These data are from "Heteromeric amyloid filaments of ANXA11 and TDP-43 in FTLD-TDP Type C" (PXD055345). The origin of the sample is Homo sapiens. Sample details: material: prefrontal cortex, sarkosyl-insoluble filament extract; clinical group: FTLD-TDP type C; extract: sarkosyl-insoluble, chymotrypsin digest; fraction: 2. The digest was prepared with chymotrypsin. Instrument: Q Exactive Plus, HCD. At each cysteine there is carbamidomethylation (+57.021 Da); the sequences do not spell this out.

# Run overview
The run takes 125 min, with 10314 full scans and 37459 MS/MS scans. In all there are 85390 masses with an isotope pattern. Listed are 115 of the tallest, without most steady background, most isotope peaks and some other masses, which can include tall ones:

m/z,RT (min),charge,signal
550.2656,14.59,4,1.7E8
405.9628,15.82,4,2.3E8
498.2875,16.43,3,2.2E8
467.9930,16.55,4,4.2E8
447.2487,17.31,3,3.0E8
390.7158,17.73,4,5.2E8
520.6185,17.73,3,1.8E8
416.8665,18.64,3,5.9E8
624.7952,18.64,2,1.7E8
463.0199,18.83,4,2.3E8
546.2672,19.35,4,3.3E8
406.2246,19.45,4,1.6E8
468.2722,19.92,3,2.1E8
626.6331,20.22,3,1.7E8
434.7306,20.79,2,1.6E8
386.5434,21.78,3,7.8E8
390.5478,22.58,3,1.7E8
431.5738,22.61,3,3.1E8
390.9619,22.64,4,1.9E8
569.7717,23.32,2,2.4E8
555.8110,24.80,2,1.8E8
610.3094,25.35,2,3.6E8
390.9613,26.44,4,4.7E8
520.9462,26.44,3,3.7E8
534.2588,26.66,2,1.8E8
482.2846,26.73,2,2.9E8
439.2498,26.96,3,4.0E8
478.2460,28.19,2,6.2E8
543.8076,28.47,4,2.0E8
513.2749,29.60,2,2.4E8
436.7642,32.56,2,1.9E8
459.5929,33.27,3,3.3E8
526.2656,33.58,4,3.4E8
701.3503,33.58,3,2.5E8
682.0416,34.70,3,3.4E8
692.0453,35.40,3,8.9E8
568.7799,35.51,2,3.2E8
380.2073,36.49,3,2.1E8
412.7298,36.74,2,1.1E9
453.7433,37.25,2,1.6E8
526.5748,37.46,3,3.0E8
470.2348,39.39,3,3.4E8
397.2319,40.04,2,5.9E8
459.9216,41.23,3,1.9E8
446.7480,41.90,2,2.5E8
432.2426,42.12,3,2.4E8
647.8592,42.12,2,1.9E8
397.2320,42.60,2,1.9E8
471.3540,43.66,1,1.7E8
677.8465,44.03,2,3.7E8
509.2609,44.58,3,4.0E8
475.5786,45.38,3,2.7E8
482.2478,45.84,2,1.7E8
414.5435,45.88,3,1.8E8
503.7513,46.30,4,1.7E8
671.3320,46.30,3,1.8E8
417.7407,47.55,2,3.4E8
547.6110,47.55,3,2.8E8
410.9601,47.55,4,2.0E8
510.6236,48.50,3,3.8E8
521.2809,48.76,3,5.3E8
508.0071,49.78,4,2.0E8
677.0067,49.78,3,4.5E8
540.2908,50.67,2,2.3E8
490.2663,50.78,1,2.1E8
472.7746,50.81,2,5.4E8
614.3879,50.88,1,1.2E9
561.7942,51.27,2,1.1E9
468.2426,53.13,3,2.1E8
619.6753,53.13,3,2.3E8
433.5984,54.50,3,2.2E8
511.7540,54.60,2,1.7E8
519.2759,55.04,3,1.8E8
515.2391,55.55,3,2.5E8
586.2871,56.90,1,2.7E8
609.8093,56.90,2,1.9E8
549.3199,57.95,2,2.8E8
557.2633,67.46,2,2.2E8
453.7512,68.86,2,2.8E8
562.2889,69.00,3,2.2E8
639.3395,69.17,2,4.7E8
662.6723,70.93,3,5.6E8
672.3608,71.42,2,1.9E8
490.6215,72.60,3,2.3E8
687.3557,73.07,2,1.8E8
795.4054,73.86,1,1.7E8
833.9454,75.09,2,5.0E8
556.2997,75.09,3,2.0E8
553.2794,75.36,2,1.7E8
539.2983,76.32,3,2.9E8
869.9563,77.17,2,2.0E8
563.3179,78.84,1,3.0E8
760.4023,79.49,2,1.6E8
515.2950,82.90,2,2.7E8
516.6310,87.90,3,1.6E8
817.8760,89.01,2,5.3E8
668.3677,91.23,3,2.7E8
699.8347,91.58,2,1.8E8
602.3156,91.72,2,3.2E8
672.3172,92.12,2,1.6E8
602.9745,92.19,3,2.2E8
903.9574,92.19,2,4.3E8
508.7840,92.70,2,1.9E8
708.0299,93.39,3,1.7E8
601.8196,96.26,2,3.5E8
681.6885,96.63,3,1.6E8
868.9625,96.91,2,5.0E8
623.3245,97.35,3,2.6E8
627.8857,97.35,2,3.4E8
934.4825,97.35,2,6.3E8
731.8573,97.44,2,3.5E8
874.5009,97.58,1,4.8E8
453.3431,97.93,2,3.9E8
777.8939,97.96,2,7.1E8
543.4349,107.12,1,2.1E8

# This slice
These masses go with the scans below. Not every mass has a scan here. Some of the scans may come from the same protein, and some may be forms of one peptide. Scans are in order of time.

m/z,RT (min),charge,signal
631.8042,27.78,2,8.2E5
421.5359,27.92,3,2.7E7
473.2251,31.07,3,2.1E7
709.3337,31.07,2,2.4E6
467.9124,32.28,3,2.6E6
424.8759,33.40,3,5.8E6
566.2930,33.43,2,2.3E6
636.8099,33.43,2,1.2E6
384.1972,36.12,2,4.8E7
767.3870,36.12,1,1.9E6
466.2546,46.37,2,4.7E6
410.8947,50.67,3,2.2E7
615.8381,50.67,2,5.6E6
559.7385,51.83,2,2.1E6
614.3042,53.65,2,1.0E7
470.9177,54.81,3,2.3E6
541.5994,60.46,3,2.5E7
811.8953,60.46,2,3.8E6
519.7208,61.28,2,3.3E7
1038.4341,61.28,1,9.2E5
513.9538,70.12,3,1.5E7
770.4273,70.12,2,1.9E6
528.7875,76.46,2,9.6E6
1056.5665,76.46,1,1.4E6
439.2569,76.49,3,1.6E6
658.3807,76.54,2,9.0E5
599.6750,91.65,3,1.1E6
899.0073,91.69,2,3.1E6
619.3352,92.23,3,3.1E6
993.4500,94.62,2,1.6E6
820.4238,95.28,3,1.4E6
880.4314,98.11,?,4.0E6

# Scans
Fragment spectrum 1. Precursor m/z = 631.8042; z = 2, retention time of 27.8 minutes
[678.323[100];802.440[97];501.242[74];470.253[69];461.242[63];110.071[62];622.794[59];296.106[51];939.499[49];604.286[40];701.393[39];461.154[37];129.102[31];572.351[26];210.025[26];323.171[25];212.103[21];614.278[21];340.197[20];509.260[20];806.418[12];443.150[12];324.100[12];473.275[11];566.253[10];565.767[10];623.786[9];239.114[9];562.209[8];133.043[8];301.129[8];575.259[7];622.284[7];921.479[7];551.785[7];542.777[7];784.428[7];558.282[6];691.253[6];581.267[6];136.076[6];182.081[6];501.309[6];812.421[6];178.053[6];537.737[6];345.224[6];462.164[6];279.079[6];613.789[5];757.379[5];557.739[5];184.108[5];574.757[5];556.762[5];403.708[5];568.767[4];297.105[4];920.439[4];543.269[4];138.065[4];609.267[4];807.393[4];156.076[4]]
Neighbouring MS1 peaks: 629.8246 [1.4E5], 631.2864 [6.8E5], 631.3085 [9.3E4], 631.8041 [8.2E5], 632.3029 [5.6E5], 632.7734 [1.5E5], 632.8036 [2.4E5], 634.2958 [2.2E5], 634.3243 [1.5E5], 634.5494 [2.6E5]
Best hit: CYHTEVQRGL [fairly confident]
Explained peaks: 802.440 [y7+], 470.253 [y8++], 110.071 [imm(H)], 622.794 [parent-H2O++], 296.106 [a2+], 939.499 [y8+], 701.393 [y6+], 572.351 [y5+], 443.150 [b3-H2O+], 324.100 [b2+], 566.253 [b9++], 239.114 [int(HT)], 562.209 [b4+], 133.043 [a1+], 301.129 [int(YH)], 551.785 [y9++], 542.777 [y9-H2O++], 784.428 [y7-H2O+], 691.253 [b5+], 136.076 [imm(Y)], 537.737 [b8++], 345.224 [y3+], 557.739 [b9-NH3++], 543.269 [y9-NH3++]

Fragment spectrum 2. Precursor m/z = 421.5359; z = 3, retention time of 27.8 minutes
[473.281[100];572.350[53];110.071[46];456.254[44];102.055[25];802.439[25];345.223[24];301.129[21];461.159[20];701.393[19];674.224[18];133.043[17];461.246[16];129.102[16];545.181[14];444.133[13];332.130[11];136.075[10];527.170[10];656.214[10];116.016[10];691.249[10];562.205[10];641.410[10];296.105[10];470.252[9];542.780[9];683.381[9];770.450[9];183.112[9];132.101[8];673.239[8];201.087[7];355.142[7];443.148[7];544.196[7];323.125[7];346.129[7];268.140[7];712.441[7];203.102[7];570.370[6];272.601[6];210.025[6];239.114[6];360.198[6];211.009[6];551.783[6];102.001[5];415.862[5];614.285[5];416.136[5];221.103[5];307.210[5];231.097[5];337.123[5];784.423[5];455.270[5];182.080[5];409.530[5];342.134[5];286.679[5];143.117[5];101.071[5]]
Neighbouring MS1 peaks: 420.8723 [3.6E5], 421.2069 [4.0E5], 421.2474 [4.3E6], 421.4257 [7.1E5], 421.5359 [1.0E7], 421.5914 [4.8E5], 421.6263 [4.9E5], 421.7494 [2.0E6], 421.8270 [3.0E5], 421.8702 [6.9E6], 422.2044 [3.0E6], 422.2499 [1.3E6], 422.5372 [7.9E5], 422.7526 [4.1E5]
The same neutral mass as scan 1, in a different charge state and at about the same time. Shared peaks include that scan's b4+, b5+, y3+, y5+, y6+, y7+, y8++ and y9++.
Best hit: CYHTEVQRGL [confident]
Explained peaks: 473.281 [y4+], 572.350 [y5+], 110.071 [imm(H)], 456.254 [y4-NH3+], 102.055 [imm(E)], 802.439 [y7+], 345.223 [y3+], 301.129 [int(YH)], 461.159 [b3+], 701.393 [y6+], 133.043 [a1+], 461.246 [y8-H2O++], 136.075 [imm(Y)], 691.249 [b5+], 562.205 [b4+], 296.105 [a2+], 470.252 [y8++], 542.780 [y9-H2O++], 683.381 [y6-H2O+], 132.101 [y1+], 673.239 [b5-H2O+], 443.148 [b3-H2O+], 544.196 [b4-H2O+], 346.129 [b5++], 203.102 [int(TE-CO)], 272.601 [b4-H2O++], 239.114 [int(HT)], 551.783 [y9++], 415.862 [parent-NH3+++], 221.103 [int(HT-H2O)], 231.097 [int(TE)], 337.123 [b5-H2O++], 784.423 [y7-H2O+], 455.270 [y4-H2O+], 286.679 [y5++], 101.071 [imm(Q)]

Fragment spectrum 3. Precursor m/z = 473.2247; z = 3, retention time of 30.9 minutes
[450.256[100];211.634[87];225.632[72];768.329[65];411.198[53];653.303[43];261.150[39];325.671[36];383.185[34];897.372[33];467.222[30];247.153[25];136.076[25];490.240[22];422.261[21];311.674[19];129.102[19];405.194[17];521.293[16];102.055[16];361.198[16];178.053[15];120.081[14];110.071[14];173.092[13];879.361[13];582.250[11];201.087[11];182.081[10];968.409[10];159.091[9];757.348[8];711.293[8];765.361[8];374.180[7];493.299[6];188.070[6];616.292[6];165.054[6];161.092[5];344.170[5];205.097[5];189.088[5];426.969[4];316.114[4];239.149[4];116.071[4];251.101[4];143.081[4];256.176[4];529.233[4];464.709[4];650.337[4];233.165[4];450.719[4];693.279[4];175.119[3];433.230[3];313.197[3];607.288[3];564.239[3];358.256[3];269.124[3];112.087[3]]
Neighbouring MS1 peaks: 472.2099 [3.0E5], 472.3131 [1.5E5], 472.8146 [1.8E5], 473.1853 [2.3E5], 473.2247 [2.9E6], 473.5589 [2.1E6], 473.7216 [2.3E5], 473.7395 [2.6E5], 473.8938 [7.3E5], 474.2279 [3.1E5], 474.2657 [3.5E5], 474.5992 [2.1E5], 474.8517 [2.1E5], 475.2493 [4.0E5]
Best hit: VRGHAEDYERW [confident]
Explained peaks: 450.256 [b4+], 225.632 [b4++], 768.329 [y5+], 653.303 [y4+], 261.150 [b5++], 325.671 [b6++], 383.185 [b7++], 897.372 [y6+], 467.222 [parent-H2O+++], 136.076 [imm(Y)], 490.240 [y3+], 422.261 [a4+], 521.293 [b5+], 102.055 [imm(E)], 361.198 [y2+], 120.081 [b2-NH3++], 110.071 [imm(H)], 173.092 [int(AE-CO)], 879.361 [y6-H2O+], 201.087 [int(AE)], 968.409 [y7+], 159.091 [imm(W)], 765.361 [b7+], 374.180 [b7-H2O++], 493.299 [a5+], 344.170 [y2-NH3+], 205.097 [y1+], 316.114 [int(AED)], 239.149 [b2-NH3+], 256.176 [b2+], 529.233 [b9++], 650.337 [b6+], 433.230 [b4-NH3+], 313.197 [b3+], 607.288 [b10++], 564.239 [int(DYER)], 112.087 [imm(R-NH3)]

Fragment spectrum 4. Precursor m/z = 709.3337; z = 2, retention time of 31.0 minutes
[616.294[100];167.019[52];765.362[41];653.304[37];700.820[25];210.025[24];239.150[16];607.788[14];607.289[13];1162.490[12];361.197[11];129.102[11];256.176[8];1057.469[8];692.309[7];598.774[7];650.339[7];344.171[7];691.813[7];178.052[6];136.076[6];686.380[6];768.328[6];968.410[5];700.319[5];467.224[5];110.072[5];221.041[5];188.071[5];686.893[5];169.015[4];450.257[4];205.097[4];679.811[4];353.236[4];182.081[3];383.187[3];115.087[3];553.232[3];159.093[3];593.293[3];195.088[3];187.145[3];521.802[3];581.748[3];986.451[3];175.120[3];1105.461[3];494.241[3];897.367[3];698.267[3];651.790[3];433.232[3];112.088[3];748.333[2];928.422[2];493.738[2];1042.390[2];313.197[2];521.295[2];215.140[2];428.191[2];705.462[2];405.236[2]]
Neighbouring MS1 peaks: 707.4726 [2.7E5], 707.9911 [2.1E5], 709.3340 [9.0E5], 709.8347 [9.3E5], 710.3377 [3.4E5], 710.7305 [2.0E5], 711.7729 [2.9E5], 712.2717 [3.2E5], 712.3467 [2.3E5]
The same neutral mass as scan 3, in a different charge state and at about the same time. Shared peaks include that scan's b7++, b10++, y1+, y2+, y4+, y5+, y6+ and y7+.
Best hit: VRGHAEDYERW [confident]
Explained peaks: 765.362 [b7+], 653.304 [y4+], 700.820 [parent-NH3++], 239.150 [b2-NH3+], 607.788 [b10++ isotope], 607.289 [b10++], 1162.490 [y9+], 361.197 [y2+], 256.176 [b2+], 1057.469 [b9+], 598.774 [b10-NH3++], 650.339 [b6+], 344.171 [y2-NH3+], 136.076 [imm(Y)], 768.328 [y5+], 968.410 [y7+], 110.072 [imm(H)], 450.257 [b4+], 205.097 [y1+], 383.187 [b7++], 553.232 [y8++], 159.093 [imm(W)], 195.088 [int(GH)], 581.748 [y9++], 1105.461 [y8+], 897.367 [y6+], 433.232 [b4-NH3+], 112.088 [imm(R-NH3)], 748.333 [b7-NH3+], 928.422 [b8+], 313.197 [b3+], 521.295 [b5+]

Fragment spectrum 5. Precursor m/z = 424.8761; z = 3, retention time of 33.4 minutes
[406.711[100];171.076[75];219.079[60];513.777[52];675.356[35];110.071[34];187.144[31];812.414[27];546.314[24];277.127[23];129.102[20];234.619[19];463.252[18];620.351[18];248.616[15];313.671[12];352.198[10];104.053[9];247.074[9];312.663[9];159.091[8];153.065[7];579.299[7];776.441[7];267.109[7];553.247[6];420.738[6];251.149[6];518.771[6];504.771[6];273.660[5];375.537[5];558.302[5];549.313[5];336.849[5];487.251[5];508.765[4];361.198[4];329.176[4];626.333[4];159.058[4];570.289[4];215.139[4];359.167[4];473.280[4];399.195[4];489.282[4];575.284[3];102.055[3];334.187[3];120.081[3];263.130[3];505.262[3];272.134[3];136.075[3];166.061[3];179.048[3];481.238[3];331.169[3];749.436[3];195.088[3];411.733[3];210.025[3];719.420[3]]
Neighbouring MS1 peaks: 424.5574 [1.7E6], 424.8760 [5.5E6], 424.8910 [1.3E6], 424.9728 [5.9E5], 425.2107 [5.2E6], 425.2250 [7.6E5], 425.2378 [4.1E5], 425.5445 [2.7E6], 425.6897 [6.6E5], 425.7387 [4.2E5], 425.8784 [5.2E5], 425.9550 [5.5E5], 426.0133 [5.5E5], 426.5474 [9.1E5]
Best hit: DMTIHEGKRW [confident]
Explained peaks: 406.711 [y6++], 219.079 [a2+], 513.777 [y8++], 675.356 [y5+], 110.071 [imm(H)], 187.144 [int(TI-CO)], 812.414 [y6+], 546.314 [y4+], 463.252 [y7++], 352.198 [int(TIH)], 104.053 [imm(M)], 247.074 [b2+], 159.091 [imm(W)], 579.299 [y9++], 267.109 [int(HE)], 251.149 [int(IH)], 504.771 [y8-H2O++], 273.660 [y4++], 361.198 [y2+], 329.176 [y5-H2O++], 570.289 [y9-H2O++], 215.139 [int(TI)], 102.055 [imm(E)], 334.187 [int(TIH-H2O)], 505.262 [y8-NH3++], 481.238 [int(TIHE)]

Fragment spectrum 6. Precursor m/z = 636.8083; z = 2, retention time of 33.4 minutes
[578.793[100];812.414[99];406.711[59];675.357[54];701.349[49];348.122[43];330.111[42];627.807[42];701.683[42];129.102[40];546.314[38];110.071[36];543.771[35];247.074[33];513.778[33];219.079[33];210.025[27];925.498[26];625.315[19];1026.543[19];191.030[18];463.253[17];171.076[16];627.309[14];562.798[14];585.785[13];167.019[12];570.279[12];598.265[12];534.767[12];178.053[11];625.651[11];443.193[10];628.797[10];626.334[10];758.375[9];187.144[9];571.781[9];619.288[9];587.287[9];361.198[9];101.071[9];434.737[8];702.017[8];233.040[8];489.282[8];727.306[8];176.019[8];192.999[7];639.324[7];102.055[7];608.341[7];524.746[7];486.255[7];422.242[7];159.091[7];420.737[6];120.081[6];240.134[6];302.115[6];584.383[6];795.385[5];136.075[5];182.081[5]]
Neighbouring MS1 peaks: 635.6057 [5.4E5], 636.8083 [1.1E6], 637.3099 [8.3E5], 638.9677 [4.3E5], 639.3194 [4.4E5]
The same neutral mass as scan 5, in a different charge state and at about the same time. The peaks in common include that scan's b2+, y2+, y4+, y5+, y6+, y6++, y7++ and y8++.
Best hit: DMTIHEGKRW [confident]
Explained peaks: 812.414 [y6+], 406.711 [y6++], 675.357 [y5+], 348.122 [b3+], 330.111 [b3-H2O+], 627.807 [parent-H2O++], 546.314 [y4+], 110.071 [imm(H)], 247.074 [b2+], 513.778 [y8++], 219.079 [a2+], 925.498 [y7+], 1026.543 [y8+], 463.253 [y7++], 598.265 [b5+], 534.767 [b9++], 443.193 [b4-H2O+], 361.198 [y2+], 727.306 [b6+], 102.055 [imm(E)], 159.091 [imm(W)], 795.385 [y6-NH3+]

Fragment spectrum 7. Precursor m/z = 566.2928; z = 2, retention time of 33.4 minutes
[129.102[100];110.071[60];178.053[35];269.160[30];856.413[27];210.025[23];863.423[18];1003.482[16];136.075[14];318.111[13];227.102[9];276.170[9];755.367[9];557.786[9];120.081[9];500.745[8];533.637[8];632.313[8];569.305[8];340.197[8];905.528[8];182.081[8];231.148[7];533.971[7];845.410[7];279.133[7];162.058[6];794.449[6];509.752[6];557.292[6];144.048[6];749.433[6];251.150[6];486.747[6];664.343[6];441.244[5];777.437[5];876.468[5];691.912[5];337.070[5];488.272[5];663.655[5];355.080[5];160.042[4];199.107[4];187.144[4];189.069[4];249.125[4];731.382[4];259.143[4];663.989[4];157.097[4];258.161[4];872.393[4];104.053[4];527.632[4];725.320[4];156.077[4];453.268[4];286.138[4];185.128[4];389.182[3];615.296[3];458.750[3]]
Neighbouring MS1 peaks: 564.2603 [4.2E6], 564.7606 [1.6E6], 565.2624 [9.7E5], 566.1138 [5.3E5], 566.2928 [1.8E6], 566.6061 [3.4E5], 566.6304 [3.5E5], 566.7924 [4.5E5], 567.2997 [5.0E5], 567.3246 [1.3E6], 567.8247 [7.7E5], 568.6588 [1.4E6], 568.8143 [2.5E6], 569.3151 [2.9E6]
Best hit: KFTGEGATAHL [confident]
Explained peaks: 110.071 [imm(H)], 269.160 [y2+], 856.413 [y9+], 863.423 [b9+], 1003.482 [y10+], 276.170 [b2+], 755.367 [y8+], 120.081 [imm(F)], 500.745 [b10++], 569.305 [y6+], 340.197 [y3+], 845.410 [b9-H2O+], 557.292 [parent-H2O++], 251.150 [y2-H2O+], 441.244 [y4+], 259.143 [b2-NH3+], 258.161 [b2-H2O+]

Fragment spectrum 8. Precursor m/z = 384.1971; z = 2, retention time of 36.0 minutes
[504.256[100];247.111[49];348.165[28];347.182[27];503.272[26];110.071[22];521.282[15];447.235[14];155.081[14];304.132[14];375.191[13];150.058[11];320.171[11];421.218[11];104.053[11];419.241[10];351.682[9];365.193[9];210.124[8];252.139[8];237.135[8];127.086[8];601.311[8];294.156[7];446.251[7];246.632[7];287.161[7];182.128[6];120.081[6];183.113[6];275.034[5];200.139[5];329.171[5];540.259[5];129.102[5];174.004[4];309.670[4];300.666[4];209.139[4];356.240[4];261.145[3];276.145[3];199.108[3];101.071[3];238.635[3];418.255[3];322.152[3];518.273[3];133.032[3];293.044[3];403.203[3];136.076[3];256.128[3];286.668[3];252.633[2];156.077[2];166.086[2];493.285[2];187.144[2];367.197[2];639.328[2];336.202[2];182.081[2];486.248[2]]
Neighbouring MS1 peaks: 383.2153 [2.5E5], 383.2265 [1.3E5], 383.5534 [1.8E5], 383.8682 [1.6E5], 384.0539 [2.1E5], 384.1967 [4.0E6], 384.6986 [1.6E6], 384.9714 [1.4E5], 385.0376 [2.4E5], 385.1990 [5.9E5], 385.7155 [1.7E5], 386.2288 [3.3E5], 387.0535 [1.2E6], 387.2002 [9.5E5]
Best hit: QVHVGPM [confident]
Explained peaks: 504.256 [b5-NH3+], 247.111 [y2+], 348.165 [b3-NH3+], 347.182 [b3-H2O+], 503.272 [b5-H2O+], 110.071 [imm(H)], 521.282 [b5+], 447.235 [b4-NH3+], 155.081 [int(GP)], 304.132 [y3+], 375.191 [parent-H2O++], 150.058 [y1+], 320.171 [y6++], 104.053 [imm(M)], 365.193 [b3+], 210.124 [b2-H2O+], 252.139 [b5-H2O++], 237.135 [int(VH)], 127.086 [int(GP-CO)], 601.311 [b6-NH3+], 294.156 [int(HVG)], 446.251 [b4-H2O+], 200.139 [a2+], 540.259 [y5+], 309.670 [b6++], 300.666 [b6-H2O++], 209.139 [int(VH-CO)], 261.145 [b5++], 101.071 [a1+], 403.203 [y4+], 252.633 [b5-NH3++], 493.285 [a5+], 639.328 [y6+], 336.202 [int(VHV)]

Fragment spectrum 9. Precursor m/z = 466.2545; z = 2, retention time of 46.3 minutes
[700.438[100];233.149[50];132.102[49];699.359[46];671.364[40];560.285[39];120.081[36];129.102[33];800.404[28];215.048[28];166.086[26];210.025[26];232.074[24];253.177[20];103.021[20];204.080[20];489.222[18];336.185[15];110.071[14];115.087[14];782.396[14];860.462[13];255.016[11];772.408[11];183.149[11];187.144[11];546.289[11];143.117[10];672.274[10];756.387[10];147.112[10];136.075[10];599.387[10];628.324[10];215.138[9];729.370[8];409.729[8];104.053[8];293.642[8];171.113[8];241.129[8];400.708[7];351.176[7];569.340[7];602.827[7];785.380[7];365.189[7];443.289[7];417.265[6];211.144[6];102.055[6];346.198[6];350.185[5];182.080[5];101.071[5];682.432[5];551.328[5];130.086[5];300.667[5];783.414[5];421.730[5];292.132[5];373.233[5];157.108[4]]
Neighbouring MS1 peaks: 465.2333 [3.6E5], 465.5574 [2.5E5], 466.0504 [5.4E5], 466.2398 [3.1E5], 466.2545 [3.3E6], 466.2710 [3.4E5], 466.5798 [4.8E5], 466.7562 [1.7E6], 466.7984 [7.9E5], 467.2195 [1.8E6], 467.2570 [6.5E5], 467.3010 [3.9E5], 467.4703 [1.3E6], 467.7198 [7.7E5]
Best hit: ACTRPITL [confident]
Explained peaks: 700.438 [y6+], 233.149 [y2+], 132.102 [y1+], 699.359 [b6+], 671.364 [a6+], 800.404 [b7+], 232.074 [b2+], 204.080 [a2+], 489.222 [b4+], 782.396 [b7-H2O+], 860.462 [y7+], 772.408 [a7+], 183.149 [int(PI-CO)], 599.387 [y5+], 215.138 [y2-H2O+], 293.642 [b5++], 400.708 [b7++], 443.289 [y4+], 211.144 [int(PI)], 350.185 [b6++], 682.432 [y6-H2O+], 421.730 [y7-H2O++]

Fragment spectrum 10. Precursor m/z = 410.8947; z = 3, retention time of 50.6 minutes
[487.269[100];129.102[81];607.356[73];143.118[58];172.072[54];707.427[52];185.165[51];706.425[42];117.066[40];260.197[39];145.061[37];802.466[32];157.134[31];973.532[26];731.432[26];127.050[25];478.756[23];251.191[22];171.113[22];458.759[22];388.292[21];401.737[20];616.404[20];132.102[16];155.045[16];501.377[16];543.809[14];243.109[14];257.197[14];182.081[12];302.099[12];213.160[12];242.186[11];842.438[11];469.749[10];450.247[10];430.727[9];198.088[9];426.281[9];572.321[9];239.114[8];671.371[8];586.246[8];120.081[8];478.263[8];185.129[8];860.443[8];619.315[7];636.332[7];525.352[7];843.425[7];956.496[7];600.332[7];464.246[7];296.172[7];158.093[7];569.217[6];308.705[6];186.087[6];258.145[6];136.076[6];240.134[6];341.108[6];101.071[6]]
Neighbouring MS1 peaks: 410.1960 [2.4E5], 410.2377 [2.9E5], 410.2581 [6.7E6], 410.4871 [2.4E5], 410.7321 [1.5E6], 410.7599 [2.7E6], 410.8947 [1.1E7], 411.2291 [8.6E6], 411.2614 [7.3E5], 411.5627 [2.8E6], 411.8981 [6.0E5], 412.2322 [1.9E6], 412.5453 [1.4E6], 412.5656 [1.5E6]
Best hit: SGIGNADDLKKL [confident]
Explained peaks: 487.269 [y9++], 143.118 [int(GI-CO)], 172.072 [int(GN)], 117.066 [a2+], 260.197 [y2+], 145.061 [b2+], 802.466 [y7+], 973.532 [y9+], 731.432 [y6+], 127.050 [b2-H2O+], 478.756 [y9-NH3++], 251.191 [y4++], 171.113 [int(GI)], 458.759 [y8++], 388.292 [y3+], 401.737 [y7++], 616.404 [y5+], 132.102 [y1+], 501.377 [y4+], 543.809 [y10++], 243.109 [int(GNA)], 257.197 [int(KK)], 302.099 [int(ADD)], 242.186 [y2-H2O+], 450.247 [y8-NH3++], 572.321 [y11++], 478.263 [y9-H2O++], 956.496 [y9-NH3+], 158.093 [int(NA-CO)], 308.705 [y5++], 186.087 [int(NA)], 258.145 [b3+], 240.134 [b3-H2O+]

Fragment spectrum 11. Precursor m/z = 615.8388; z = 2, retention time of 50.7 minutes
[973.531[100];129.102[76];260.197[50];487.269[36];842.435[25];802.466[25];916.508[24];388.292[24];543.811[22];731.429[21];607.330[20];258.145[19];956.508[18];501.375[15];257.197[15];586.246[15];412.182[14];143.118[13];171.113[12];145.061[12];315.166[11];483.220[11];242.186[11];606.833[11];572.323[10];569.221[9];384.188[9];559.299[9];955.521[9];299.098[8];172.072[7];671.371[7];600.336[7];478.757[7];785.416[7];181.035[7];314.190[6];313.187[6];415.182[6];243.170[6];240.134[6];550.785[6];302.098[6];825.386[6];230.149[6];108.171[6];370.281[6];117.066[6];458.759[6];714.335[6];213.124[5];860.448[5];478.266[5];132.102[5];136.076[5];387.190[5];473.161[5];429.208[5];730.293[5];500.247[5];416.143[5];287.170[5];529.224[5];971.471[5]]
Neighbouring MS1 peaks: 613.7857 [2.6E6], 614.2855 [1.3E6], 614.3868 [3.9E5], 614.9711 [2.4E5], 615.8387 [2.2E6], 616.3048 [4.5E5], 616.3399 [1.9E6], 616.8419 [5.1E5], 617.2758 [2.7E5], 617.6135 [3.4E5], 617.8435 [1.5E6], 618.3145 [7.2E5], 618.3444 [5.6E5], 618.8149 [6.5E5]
Same neutral mass as scan 10, in a different charge state and at about the same time. Shared peaks include that scan's y4+, y6+, y7+, y8++, y9+, y9++, y10++ and y11++.
Best hit: SGIGNADDLKKL [confident]
Explained peaks: 973.531 [y9+], 260.197 [y2+], 487.269 [y9++], 802.466 [y7+], 916.508 [y8+], 388.292 [y3+], 543.811 [y10++], 731.429 [y6+], 607.330 [parent-NH3++], 258.145 [b3+], 956.508 [y9-NH3+], 501.375 [y4+], 257.197 [int(KK)], 412.182 [b5-NH3+], 143.118 [int(GI-CO)], 171.113 [int(GI)], 145.061 [b2+], 315.166 [b4+], 483.220 [b6-NH3+], 242.186 [y2-H2O+], 606.833 [parent-H2O++], 572.323 [y11++], 955.521 [y9-H2O+], 172.072 [int(GN)], 478.757 [y9-NH3++], 415.182 [int(ADDL)], 243.170 [y2-NH3+], 240.134 [b3-H2O+], 302.098 [int(ADD)], 230.149 [a3+], 370.281 [y3-H2O+], 117.066 [a2+], 458.759 [y8++], 478.266 [y9-H2O++], 132.102 [y1+], 429.208 [b5+], 730.293 [b8+], 500.247 [b6+], 416.143 [int(NADD)], 287.170 [a4+], 971.471 [b10+]

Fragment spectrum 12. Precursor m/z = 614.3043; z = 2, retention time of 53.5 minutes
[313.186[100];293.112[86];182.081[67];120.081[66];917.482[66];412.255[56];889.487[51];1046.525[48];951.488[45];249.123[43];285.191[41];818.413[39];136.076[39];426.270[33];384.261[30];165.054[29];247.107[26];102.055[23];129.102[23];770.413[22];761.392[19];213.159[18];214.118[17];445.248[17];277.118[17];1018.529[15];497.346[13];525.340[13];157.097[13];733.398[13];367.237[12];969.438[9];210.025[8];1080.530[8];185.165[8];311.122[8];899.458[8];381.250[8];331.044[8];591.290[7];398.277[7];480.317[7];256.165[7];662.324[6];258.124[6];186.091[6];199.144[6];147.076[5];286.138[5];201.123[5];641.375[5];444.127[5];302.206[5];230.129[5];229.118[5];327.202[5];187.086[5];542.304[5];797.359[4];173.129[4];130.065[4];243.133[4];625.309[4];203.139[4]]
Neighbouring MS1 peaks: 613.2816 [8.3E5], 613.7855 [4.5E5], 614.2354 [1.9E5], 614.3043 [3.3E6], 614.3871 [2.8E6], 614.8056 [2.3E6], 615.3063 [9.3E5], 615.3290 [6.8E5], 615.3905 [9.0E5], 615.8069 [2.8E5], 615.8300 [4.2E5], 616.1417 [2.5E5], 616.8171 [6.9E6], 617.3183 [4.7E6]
Best hit: FEGTRAVGVEY [confident]
Explained peaks: 293.112 [y2-H2O+], 182.081 [y1+], 120.081 [imm(F)], 917.482 [b9+], 889.487 [a9+], 1046.525 [b10+], 951.488 [y9+], 249.123 [a2+], 818.413 [b8+], 136.076 [imm(Y)], 102.055 [imm(E)], 129.102 [int(VG-CO)], 761.392 [b7+], 277.118 [b2+], 1018.529 [a10+], 157.097 [int(VG)], 733.398 [a7+], 1080.530 [y10+], 311.122 [y2+], 591.290 [b5+], 256.165 [int(VGV)], 662.324 [b6+], 286.138 [int(GVE)], 201.123 [int(VE-CO)], 229.118 [int(VE)], 327.202 [int(AVGV)]

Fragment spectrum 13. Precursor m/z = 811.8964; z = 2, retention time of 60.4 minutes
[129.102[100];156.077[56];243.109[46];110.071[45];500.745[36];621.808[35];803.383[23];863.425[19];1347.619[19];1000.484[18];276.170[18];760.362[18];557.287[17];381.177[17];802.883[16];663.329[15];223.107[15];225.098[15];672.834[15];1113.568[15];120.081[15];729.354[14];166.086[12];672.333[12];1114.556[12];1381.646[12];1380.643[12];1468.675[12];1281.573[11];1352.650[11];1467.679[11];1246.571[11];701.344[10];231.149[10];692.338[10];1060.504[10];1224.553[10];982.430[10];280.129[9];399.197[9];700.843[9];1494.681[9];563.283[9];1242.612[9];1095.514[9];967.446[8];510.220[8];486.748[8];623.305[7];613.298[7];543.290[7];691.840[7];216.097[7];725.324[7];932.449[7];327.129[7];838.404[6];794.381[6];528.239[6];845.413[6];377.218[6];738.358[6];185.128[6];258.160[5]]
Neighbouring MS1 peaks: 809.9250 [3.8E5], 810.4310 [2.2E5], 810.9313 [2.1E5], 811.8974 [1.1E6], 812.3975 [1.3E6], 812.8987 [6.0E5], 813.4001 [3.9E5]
Compared with scan 7, the neutral mass is about 491.21 Da heavier. Shared peaks include scan 7's b2+, b9+ and b10++. Moved by the same mass: that scan's y2+ to 760.362 (y7+ here), y4+ to 932.449 (y9+ here), y6+ to 1060.504 (y11+ here), y8+ to 1246.571 (y13+ here), y9+ to 1347.619 (y14+ here).
Best hit: KFTGEGATAHLETGGF [confident]
Explained peaks: 110.071 [imm(H)], 500.745 [b10++], 621.808 [b12++], 803.383 [parent-NH3++], 863.425 [b9+], 1347.619 [y14+], 1000.484 [b10+], 276.170 [b2+], 760.362 [y7+], 557.287 [b11++], 381.177 [y4+], 802.883 [parent-H2O++], 663.329 [b13-H2O++], 223.107 [y2+], 672.834 [b13++ isotope], 1113.568 [b11+], 120.081 [imm(F)], 729.354 [b15++], 166.086 [y1+], 672.333 [b13++], 1246.571 [y13+], 701.344 [b14++ isotope], 692.338 [b14-H2O++ isotope], 1060.504 [y11+], 280.129 [y3+], 700.843 [b14++], 1494.681 [y15+], 563.283 [b5+], 1242.612 [b12+], 510.220 [y5+], 623.305 [y6+], 613.298 [b12-NH3++], 691.840 [b14-H2O++], 216.097 [int(TGG)], 932.449 [y9+], 845.413 [b9-H2O+], 377.218 [b3+], 258.160 [b2-H2O+]

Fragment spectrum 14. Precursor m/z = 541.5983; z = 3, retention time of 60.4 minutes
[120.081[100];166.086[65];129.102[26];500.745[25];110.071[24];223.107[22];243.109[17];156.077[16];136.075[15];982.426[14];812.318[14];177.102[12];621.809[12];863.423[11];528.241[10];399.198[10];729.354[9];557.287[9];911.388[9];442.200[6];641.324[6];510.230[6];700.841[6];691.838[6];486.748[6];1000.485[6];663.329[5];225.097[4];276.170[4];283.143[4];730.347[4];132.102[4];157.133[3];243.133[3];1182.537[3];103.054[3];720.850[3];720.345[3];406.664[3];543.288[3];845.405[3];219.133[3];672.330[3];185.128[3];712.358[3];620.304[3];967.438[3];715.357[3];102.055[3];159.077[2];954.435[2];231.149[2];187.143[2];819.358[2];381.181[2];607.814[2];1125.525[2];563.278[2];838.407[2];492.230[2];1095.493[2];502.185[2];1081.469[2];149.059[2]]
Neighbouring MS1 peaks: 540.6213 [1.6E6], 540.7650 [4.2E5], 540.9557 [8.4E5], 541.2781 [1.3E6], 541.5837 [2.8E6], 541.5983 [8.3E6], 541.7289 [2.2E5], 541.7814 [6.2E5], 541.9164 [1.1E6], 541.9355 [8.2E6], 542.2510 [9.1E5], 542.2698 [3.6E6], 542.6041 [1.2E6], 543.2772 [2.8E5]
The same neutral mass as scan 13, in a different charge state and at about the same time. The peaks in common include that scan's b10++, b11++, b12++, b13++, b14++, b15++, y1+ and y2+.
Best hit: KFTGEGATAHLETGGF [confident]
Explained peaks: 120.081 [imm(F)], 166.086 [y1+], 500.745 [b10++], 110.071 [imm(H)], 223.107 [y2+], 621.809 [b12++], 863.423 [b9+], 729.354 [b15++], 557.287 [b11++], 700.841 [b14++], 691.838 [b14-H2O++], 1000.485 [b10+], 663.329 [b13-H2O++], 276.170 [b2+], 243.133 [int(LE)], 720.850 [b15-H2O++ isotope], 720.345 [b15-H2O++], 672.330 [b13++], 620.304 [b6+], 102.055 [imm(E)], 159.077 [int(TG)], 563.278 [b5+], 492.230 [b10-NH3++]

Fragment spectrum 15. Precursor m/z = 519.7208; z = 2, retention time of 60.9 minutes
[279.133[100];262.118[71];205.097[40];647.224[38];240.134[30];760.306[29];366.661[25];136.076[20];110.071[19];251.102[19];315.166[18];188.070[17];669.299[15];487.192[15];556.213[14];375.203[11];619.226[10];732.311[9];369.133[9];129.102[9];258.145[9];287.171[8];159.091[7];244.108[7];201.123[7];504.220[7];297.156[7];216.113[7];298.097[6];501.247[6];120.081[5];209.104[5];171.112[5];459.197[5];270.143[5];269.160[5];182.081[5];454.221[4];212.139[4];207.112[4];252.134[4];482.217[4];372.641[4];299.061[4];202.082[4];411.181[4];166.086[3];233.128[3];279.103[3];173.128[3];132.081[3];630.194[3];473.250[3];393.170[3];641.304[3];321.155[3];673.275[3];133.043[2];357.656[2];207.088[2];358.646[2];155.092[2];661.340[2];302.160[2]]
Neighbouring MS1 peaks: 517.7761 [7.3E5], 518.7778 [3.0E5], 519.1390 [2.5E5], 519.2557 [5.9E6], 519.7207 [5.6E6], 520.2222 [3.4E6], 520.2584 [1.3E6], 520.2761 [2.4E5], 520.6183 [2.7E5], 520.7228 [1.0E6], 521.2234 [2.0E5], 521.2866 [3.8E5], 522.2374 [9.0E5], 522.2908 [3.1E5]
Best hit: DYAHCLPY [fairly confident]
Explained peaks: 279.133 [y2+], 647.224 [b5+], 760.306 [b6+], 136.076 [imm(Y)], 110.071 [imm(H)], 251.102 [a2+], 487.192 [b4+], 619.226 [a5+], 732.311 [a6+], 369.133 [int(AHC)], 459.197 [a4+], 182.081 [y1+], 482.217 [int(AHCL)], 411.181 [int(HCL)], 133.043 [imm(C(cam))]

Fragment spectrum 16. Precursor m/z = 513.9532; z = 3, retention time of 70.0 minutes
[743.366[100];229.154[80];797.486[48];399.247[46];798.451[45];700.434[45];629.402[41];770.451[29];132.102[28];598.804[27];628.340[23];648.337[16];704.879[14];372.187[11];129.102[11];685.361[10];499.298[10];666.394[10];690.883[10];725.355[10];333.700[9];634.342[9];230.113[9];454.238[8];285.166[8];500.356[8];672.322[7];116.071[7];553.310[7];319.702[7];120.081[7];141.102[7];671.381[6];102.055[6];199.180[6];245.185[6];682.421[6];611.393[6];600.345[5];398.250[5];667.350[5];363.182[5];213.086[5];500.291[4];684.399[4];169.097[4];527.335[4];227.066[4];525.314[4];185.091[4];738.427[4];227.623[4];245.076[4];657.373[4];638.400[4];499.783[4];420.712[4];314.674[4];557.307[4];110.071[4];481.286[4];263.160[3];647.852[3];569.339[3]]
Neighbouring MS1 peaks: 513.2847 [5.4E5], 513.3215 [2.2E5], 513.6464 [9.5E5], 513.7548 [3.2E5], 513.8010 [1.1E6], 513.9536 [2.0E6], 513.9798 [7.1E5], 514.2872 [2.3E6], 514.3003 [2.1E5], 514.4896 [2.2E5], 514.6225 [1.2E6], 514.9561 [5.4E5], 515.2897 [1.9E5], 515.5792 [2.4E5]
Best hit: AGRLTEDPAERVLL [confident]
Explained peaks: 743.366 [b7+], 797.486 [y7+], 399.247 [y7++], 700.434 [y6+], 629.402 [y5+], 132.102 [y1+], 598.804 [b11++], 628.340 [b6+], 648.337 [b12++], 704.879 [b13++], 372.187 [b7++], 499.298 [b5+], 666.394 [int(PAERVL)], 725.355 [b7-H2O+], 454.238 [int(PAER)], 285.166 [b3+], 500.356 [y4+], 553.310 [int(PAERV)], 141.102 [int(PA-CO)], 102.055 [imm(E)], 245.185 [y2+], 682.421 [y6-H2O+], 600.345 [a6+], 398.250 [b4+], 363.182 [b7-H2O++], 213.086 [int(DP)], 169.097 [int(PA)], 227.066 [int(ED-H2O)], 185.091 [int(DP-CO)], 245.076 [int(ED)], 420.712 [b8++], 314.674 [b6++], 481.286 [b5-H2O+]

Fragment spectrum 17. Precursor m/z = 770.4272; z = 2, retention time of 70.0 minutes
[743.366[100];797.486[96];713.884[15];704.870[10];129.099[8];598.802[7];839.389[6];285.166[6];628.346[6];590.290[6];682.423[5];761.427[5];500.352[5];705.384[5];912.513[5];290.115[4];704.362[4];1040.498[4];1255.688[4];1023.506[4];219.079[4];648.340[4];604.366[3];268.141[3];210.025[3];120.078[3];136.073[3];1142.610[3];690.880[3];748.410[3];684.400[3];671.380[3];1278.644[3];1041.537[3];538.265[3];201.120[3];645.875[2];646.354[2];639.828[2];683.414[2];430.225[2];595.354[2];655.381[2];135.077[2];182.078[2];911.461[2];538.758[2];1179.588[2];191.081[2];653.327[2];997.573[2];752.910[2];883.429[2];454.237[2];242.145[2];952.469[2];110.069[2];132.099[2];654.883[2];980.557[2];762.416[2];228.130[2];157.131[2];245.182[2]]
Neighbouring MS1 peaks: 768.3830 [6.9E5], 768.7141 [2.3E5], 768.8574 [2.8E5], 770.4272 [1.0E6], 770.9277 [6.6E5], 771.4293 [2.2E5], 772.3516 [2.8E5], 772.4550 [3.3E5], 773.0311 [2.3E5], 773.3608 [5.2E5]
The same neutral mass as scan 16, at another charge and at about the same time. Recurring here: scan 16's b7+, b11++, b12++, b13++, y1+, y2+, y4+ and y7+.
Best hit: AGRLTEDPAERVLL [confident]
Explained peaks: 743.366 [b7+], 797.486 [y7+], 704.870 [b13++], 598.802 [b11++], 285.166 [b3+], 628.346 [b6+], 590.290 [b11-NH3++], 682.423 [y6-H2O+], 761.427 [parent-H2O++], 500.352 [y4+], 912.513 [y8+], 1040.498 [b10+], 1255.688 [y11+], 648.340 [b12++], 268.141 [b3-NH3+], 1142.610 [y10+], 1278.644 [b12-NH3+], 1041.537 [y9+], 639.828 [b12-NH3++], 683.414 [y6-NH3+], 911.461 [b9+], 1179.588 [b11-NH3+], 454.237 [int(PAER)], 132.099 [y1+], 245.182 [y2+]

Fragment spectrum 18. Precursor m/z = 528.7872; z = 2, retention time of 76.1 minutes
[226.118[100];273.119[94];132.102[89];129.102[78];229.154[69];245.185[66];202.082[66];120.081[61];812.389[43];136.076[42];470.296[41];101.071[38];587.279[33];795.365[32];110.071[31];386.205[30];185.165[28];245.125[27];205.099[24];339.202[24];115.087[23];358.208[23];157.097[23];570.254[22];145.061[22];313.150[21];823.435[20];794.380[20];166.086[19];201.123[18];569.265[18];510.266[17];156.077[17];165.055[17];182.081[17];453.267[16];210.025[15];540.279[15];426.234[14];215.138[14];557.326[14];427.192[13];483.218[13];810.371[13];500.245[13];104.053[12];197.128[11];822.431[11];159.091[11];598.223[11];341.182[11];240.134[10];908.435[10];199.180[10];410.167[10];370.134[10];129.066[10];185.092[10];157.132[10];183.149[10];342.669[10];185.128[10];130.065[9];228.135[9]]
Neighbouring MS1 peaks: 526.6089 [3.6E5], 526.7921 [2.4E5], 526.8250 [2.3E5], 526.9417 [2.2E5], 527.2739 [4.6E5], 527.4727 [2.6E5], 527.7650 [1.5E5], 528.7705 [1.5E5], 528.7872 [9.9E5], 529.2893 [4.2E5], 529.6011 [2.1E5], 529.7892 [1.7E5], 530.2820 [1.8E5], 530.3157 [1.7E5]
Best hit: SGGAINSPQLL [confident]
Explained peaks: 273.119 [b4+], 132.102 [y1+], 245.185 [y2+], 202.082 [b3+], 812.389 [b9+], 470.296 [y4+], 101.071 [imm(Q)], 587.279 [b7+], 795.365 [b9-NH3+], 386.205 [b5+], 245.125 [a4+], 339.202 [int(PQL)], 358.208 [a5+], 570.254 [b7-NH3+], 145.061 [b2+], 313.150 [int(SPQ)], 794.380 [b9-H2O+], 569.265 [b7-H2O+], 453.267 [y4-NH3+], 426.234 [int(SPQL)], 557.326 [y5+], 427.192 [int(NSPQ)], 483.218 [b6-NH3+], 500.245 [b6+]

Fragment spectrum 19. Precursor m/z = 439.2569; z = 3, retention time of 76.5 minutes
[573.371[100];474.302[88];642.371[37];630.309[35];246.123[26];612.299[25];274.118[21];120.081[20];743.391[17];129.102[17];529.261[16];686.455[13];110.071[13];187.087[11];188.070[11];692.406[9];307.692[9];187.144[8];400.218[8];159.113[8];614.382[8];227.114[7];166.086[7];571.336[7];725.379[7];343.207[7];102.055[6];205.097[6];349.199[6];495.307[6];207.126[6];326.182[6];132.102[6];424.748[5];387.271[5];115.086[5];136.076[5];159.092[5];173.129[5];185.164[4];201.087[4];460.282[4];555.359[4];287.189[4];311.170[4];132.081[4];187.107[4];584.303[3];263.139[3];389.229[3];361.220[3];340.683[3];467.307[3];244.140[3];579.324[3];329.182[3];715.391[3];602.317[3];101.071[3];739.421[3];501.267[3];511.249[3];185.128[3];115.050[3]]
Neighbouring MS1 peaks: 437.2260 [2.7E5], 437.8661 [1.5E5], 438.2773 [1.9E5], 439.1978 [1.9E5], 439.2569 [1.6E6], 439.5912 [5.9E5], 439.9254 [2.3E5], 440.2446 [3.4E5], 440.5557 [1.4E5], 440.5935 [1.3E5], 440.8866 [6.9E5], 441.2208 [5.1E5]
Best hit: KAEAETLVSRVL [confident]
Explained peaks: 573.371 [y5+], 474.302 [y4+], 630.309 [b6+], 612.299 [b6-H2O+], 743.391 [b7+], 529.261 [b5+], 686.455 [y6+], 400.218 [b4+], 159.113 [int(VS-CO)], 725.379 [b7-H2O+], 343.207 [int(VSR)], 102.055 [imm(E)], 132.102 [y1+], 387.271 [y3+], 201.087 [int(AE)], 555.359 [y5-H2O+], 287.189 [y5++], 311.170 [b3-H2O+], 187.107 [int(VS)], 244.140 [int(SR)], 329.182 [b3+], 602.317 [a6+], 501.267 [a5+], 511.249 [b5-H2O+]

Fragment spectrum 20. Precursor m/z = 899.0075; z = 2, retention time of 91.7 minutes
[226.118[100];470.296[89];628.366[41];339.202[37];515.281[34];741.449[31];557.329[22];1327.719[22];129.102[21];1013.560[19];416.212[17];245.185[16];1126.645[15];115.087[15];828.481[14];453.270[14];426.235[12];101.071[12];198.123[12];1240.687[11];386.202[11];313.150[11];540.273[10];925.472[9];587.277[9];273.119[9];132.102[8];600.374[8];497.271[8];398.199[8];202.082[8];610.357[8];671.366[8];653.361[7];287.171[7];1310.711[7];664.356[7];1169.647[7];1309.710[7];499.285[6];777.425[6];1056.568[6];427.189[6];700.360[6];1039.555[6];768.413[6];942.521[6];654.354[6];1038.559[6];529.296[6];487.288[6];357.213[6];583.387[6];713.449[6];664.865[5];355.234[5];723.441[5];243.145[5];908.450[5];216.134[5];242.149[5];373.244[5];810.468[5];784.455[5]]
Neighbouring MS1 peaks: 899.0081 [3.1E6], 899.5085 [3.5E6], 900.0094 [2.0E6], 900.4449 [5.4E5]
Compared with scan 18, the neutral mass is about 740.44 Da heavier. The peaks in common include that scan's y1+, y2+, y4+ and y5+. Shifted by that mass: that scan's b3+ to 942.521 (b10+ here), b4+ to 1013.560 (b11+ here), b5+ to 1126.645 (b12+ here), b6+ to 1240.687 (b13+ here), b7+ to 1327.719 (b14+ here).
Best hit: ASKEVILSGGAINSPQLL [confident]
Explained peaks: 226.118 [int(PQ)], 470.296 [y4+], 628.366 [b6+], 339.202 [int(PQL)], 515.281 [b5+], 741.449 [b7+], 557.329 [y5+], 1327.719 [b14+], 1013.560 [b11+], 416.212 [b4+], 245.185 [y2+], 1126.645 [b12+], 828.481 [b8+], 453.270 [y4-NH3+], 426.235 [int(SPQL)], 101.071 [imm(Q)], 198.123 [int(PQ-CO)], 1240.687 [b13+], 386.202 [int(AINS)], 313.150 [int(SPQ)], 273.119 [int(SGGA)], 132.102 [y1+], 600.374 [a6+], 497.271 [b5-H2O+], 398.199 [b4-H2O+], 202.082 [int(NS)], 610.357 [b6-H2O+], 671.366 [y6+], 653.361 [y6-H2O+], 287.171 [b3+], 1310.711 [b14-H2O+ isotope], 1169.647 [y12+], 1309.710 [b14-H2O+], 1056.568 [y11+], 427.189 [int(NSPQ)], 1039.555 [y11-H2O+ isotope], 768.413 [b16-NH3++], 942.521 [b10+], 1038.559 [y11-H2O+], 487.288 [a5+], 357.213 [int(KEV)], 355.234 [y3-H2O+], 723.441 [b7-H2O+], 216.134 [int(SK)], 242.149 [int(QL)], 373.244 [y3+], 810.468 [b8-H2O+], 784.455 [y7+]

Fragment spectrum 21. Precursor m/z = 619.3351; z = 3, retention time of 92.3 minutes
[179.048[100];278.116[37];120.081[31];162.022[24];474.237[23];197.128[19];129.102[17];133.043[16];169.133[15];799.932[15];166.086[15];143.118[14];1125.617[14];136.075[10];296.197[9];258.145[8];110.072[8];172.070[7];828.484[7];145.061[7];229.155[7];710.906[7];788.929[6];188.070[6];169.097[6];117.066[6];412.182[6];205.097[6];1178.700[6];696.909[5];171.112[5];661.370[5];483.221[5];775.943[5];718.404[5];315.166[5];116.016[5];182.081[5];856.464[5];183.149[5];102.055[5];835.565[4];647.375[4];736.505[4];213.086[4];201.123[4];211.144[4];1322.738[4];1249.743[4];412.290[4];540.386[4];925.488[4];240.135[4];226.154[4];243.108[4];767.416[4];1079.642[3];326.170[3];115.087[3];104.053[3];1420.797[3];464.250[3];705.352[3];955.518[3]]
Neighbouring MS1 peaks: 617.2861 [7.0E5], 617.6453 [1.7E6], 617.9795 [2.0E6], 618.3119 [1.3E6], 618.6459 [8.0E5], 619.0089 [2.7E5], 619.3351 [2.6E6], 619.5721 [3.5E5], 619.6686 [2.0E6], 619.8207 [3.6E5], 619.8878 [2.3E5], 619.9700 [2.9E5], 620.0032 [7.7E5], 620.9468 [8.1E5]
Relative to scan 11, the neutral mass is about 625.32 Da heavier. Recurring here: scan 11's b2+, b3+ and b4+. Moved by the same mass, divided by the ion's charge: scan 11's y9++ to 799.932 (y15++ here).
Best hit: SGIGNADDLKKLGIPVVC [fairly confident]
Explained peaks: 179.048 [y1+], 278.116 [y2+], 474.237 [y4+], 133.043 [imm(C(cam))], 799.932 [y15++], 296.197 [int(PVV)], 258.145 [b3+], 145.061 [b2+], 117.066 [a2+], 412.182 [b5-NH3+], 483.221 [b6-NH3+], 315.166 [b4+], 412.290 [int(KLGI)], 240.135 [b3-H2O+], 243.108 [int(GNA)]

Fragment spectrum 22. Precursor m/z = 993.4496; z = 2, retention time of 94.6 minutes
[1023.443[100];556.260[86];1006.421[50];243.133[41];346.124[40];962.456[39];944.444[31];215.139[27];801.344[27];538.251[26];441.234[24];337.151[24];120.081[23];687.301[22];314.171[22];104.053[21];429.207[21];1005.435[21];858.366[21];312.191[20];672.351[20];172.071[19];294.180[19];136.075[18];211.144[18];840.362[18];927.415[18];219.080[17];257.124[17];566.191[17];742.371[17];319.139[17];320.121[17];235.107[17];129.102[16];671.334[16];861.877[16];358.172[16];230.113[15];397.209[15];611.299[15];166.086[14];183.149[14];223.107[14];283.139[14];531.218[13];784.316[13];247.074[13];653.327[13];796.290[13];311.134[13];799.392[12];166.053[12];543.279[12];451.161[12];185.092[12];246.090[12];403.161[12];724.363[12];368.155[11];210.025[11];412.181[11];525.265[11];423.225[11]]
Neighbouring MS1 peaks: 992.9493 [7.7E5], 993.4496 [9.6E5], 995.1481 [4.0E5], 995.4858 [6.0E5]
Best hit: LEATQQAGYPLTEDMNGF via the M+1 peak [confident]
Explained peaks: 1023.443 [y9+], 556.260 [int(PLTED)], 1006.421 [y9-NH3+], 243.133 [b2+], 346.124 [int(TED)], 962.456 [b9+], 944.444 [b9-H2O+], 215.139 [a2+], 441.234 [int(PLTE)], 337.151 [y3+], 120.081 [imm(F)], 687.301 [int(PLTEDM)], 314.171 [b3+], 104.053 [imm(M)], 429.207 [int(ATQQ)], 1005.435 [y9-H2O+], 312.191 [int(PLT)], 172.071 [int(NG)], 294.180 [int(PLT-H2O)], 136.075 [imm(Y)], 211.144 [int(PL)], 219.080 [int(DM-CO)], 257.124 [int(QQ)], 566.191 [y5-NH3+], 742.371 [b7+], 319.139 [y3-H2O+], 320.121 [y3-NH3+], 671.334 [b6+], 358.172 [int(TQQ)], 230.113 [int(TQ)], 397.209 [b4-H2O+], 166.086 [y1+], 183.149 [int(PL-CO)], 223.107 [y2+], 247.074 [int(DM)], 653.327 [b6-H2O+], 799.392 [b8+], 543.279 [b5+], 451.161 [y4-NH3+], 246.090 [int(MN)], 724.363 [b7-H2O+], 525.265 [b5-H2O+]

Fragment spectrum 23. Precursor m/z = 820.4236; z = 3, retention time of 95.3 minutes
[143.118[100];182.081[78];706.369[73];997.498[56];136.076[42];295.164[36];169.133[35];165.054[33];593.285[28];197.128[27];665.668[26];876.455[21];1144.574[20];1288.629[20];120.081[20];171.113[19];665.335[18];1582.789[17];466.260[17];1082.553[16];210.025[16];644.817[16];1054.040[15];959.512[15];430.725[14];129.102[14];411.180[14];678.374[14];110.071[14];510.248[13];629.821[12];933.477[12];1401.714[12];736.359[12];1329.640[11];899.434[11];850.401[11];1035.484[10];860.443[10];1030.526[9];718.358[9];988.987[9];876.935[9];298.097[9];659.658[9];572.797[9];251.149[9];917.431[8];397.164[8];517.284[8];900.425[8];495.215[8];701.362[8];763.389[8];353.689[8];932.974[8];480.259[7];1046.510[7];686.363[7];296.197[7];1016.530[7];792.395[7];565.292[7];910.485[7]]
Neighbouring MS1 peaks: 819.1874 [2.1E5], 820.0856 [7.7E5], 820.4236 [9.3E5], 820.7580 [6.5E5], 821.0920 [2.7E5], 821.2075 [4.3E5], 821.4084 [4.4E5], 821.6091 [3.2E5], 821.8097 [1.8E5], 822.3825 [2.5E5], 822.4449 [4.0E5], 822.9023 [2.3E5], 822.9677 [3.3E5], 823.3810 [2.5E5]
Best hit: GIPVVCHLPGVGQNLQDHLEIY via the M+1 peak [fairly confident]
Explained peaks: 143.118 [a2+], 182.081 [y1+], 706.369 [b14-NH3++], 136.076 [imm(Y)], 295.164 [y2+], 169.133 [int(PV-CO)], 593.285 [int(PVVCH)], 197.128 [int(PV)], 1144.574 [y9+], 171.113 [b2+], 665.335 [y11++], 1582.789 [y14+], 1082.553 [b20++], 411.180 [int(CHL)], 110.071 [imm(H)], 510.248 [int(VCHL)], 1329.640 [y11+], 899.434 [y7-H2O+], 1030.526 [y8+], 298.097 [int(CH)], 251.149 [int(HL)], 917.431 [y7+], 397.164 [int(VCH)], 900.425 [y7-NH3+], 763.389 [b7+], 1046.510 [y18++], 296.197 [int(PVV)]

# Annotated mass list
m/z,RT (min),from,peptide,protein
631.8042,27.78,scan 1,CYHTEVQRGL,CHDH
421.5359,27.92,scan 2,CYHTEVQRGL,CHDH
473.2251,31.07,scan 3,VRGHAEDYERW,CHDH
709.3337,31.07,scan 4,VRGHAEDYERW,CHDH
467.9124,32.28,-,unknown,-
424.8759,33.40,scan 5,DMTIHEGKRW,CHDH
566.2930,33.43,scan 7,KFTGEGATAHL,CHDH
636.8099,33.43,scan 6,DMTIHEGKRW,CHDH
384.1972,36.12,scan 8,QVHVGPM,CHDH
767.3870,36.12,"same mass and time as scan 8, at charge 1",QVHVGPM,CHDH
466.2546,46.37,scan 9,ACTRPITL,CHDH
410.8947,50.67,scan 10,SGIGNADDLKKL,CHDH
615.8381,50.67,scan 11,SGIGNADDLKKL,CHDH
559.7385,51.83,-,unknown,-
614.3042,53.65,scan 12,FEGTRAVGVEY,CHDH
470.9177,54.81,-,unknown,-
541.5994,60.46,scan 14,KFTGEGATAHLETGGF,CHDH
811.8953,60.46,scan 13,KFTGEGATAHLETGGF,CHDH
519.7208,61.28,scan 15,DYAHCLPY,CHDH
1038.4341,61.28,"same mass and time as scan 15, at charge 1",DYAHCLPY,CHDH
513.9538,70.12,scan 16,AGRLTEDPAERVLL,CHDH
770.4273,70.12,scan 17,AGRLTEDPAERVLL,CHDH
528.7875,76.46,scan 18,SGGAINSPQLL,CHDH
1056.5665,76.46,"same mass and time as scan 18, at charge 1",SGGAINSPQLL,CHDH
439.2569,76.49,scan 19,KAEAETLVSRVL,CHDH
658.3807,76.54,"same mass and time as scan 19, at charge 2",KAEAETLVSRVL,CHDH
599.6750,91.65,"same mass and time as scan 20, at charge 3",ASKEVILSGGAINSPQLL,CHDH
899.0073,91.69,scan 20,ASKEVILSGGAINSPQLL,CHDH
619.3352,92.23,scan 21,SGIGNADDLKKLGIPVVC,CHDH
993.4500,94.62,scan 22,LEATQQAGYPLTEDMNGF via the M+1 peak,CHDH
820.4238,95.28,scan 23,GIPVVCHLPGVGQNLQDHLEIY via the M+1 peak,CHDH
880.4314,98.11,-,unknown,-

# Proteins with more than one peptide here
- Scans 1, 2, 3, 4, 5, 6, 7, 8, 9, 10, 11, 12, 13, 14, 15, 16, 17, 18, 19, 20, 21, 22 and 23: 17 peptides of Choline dehydrogenase, mitochondrial (CHDH, Q8NE62). These scans cover residues 56-69, 106-115, 140-150, 159-166, 203-220, 229-238, 255-277, 288-305, 308-341, 345-352, 371-386 and 421-427 of its 594 residues.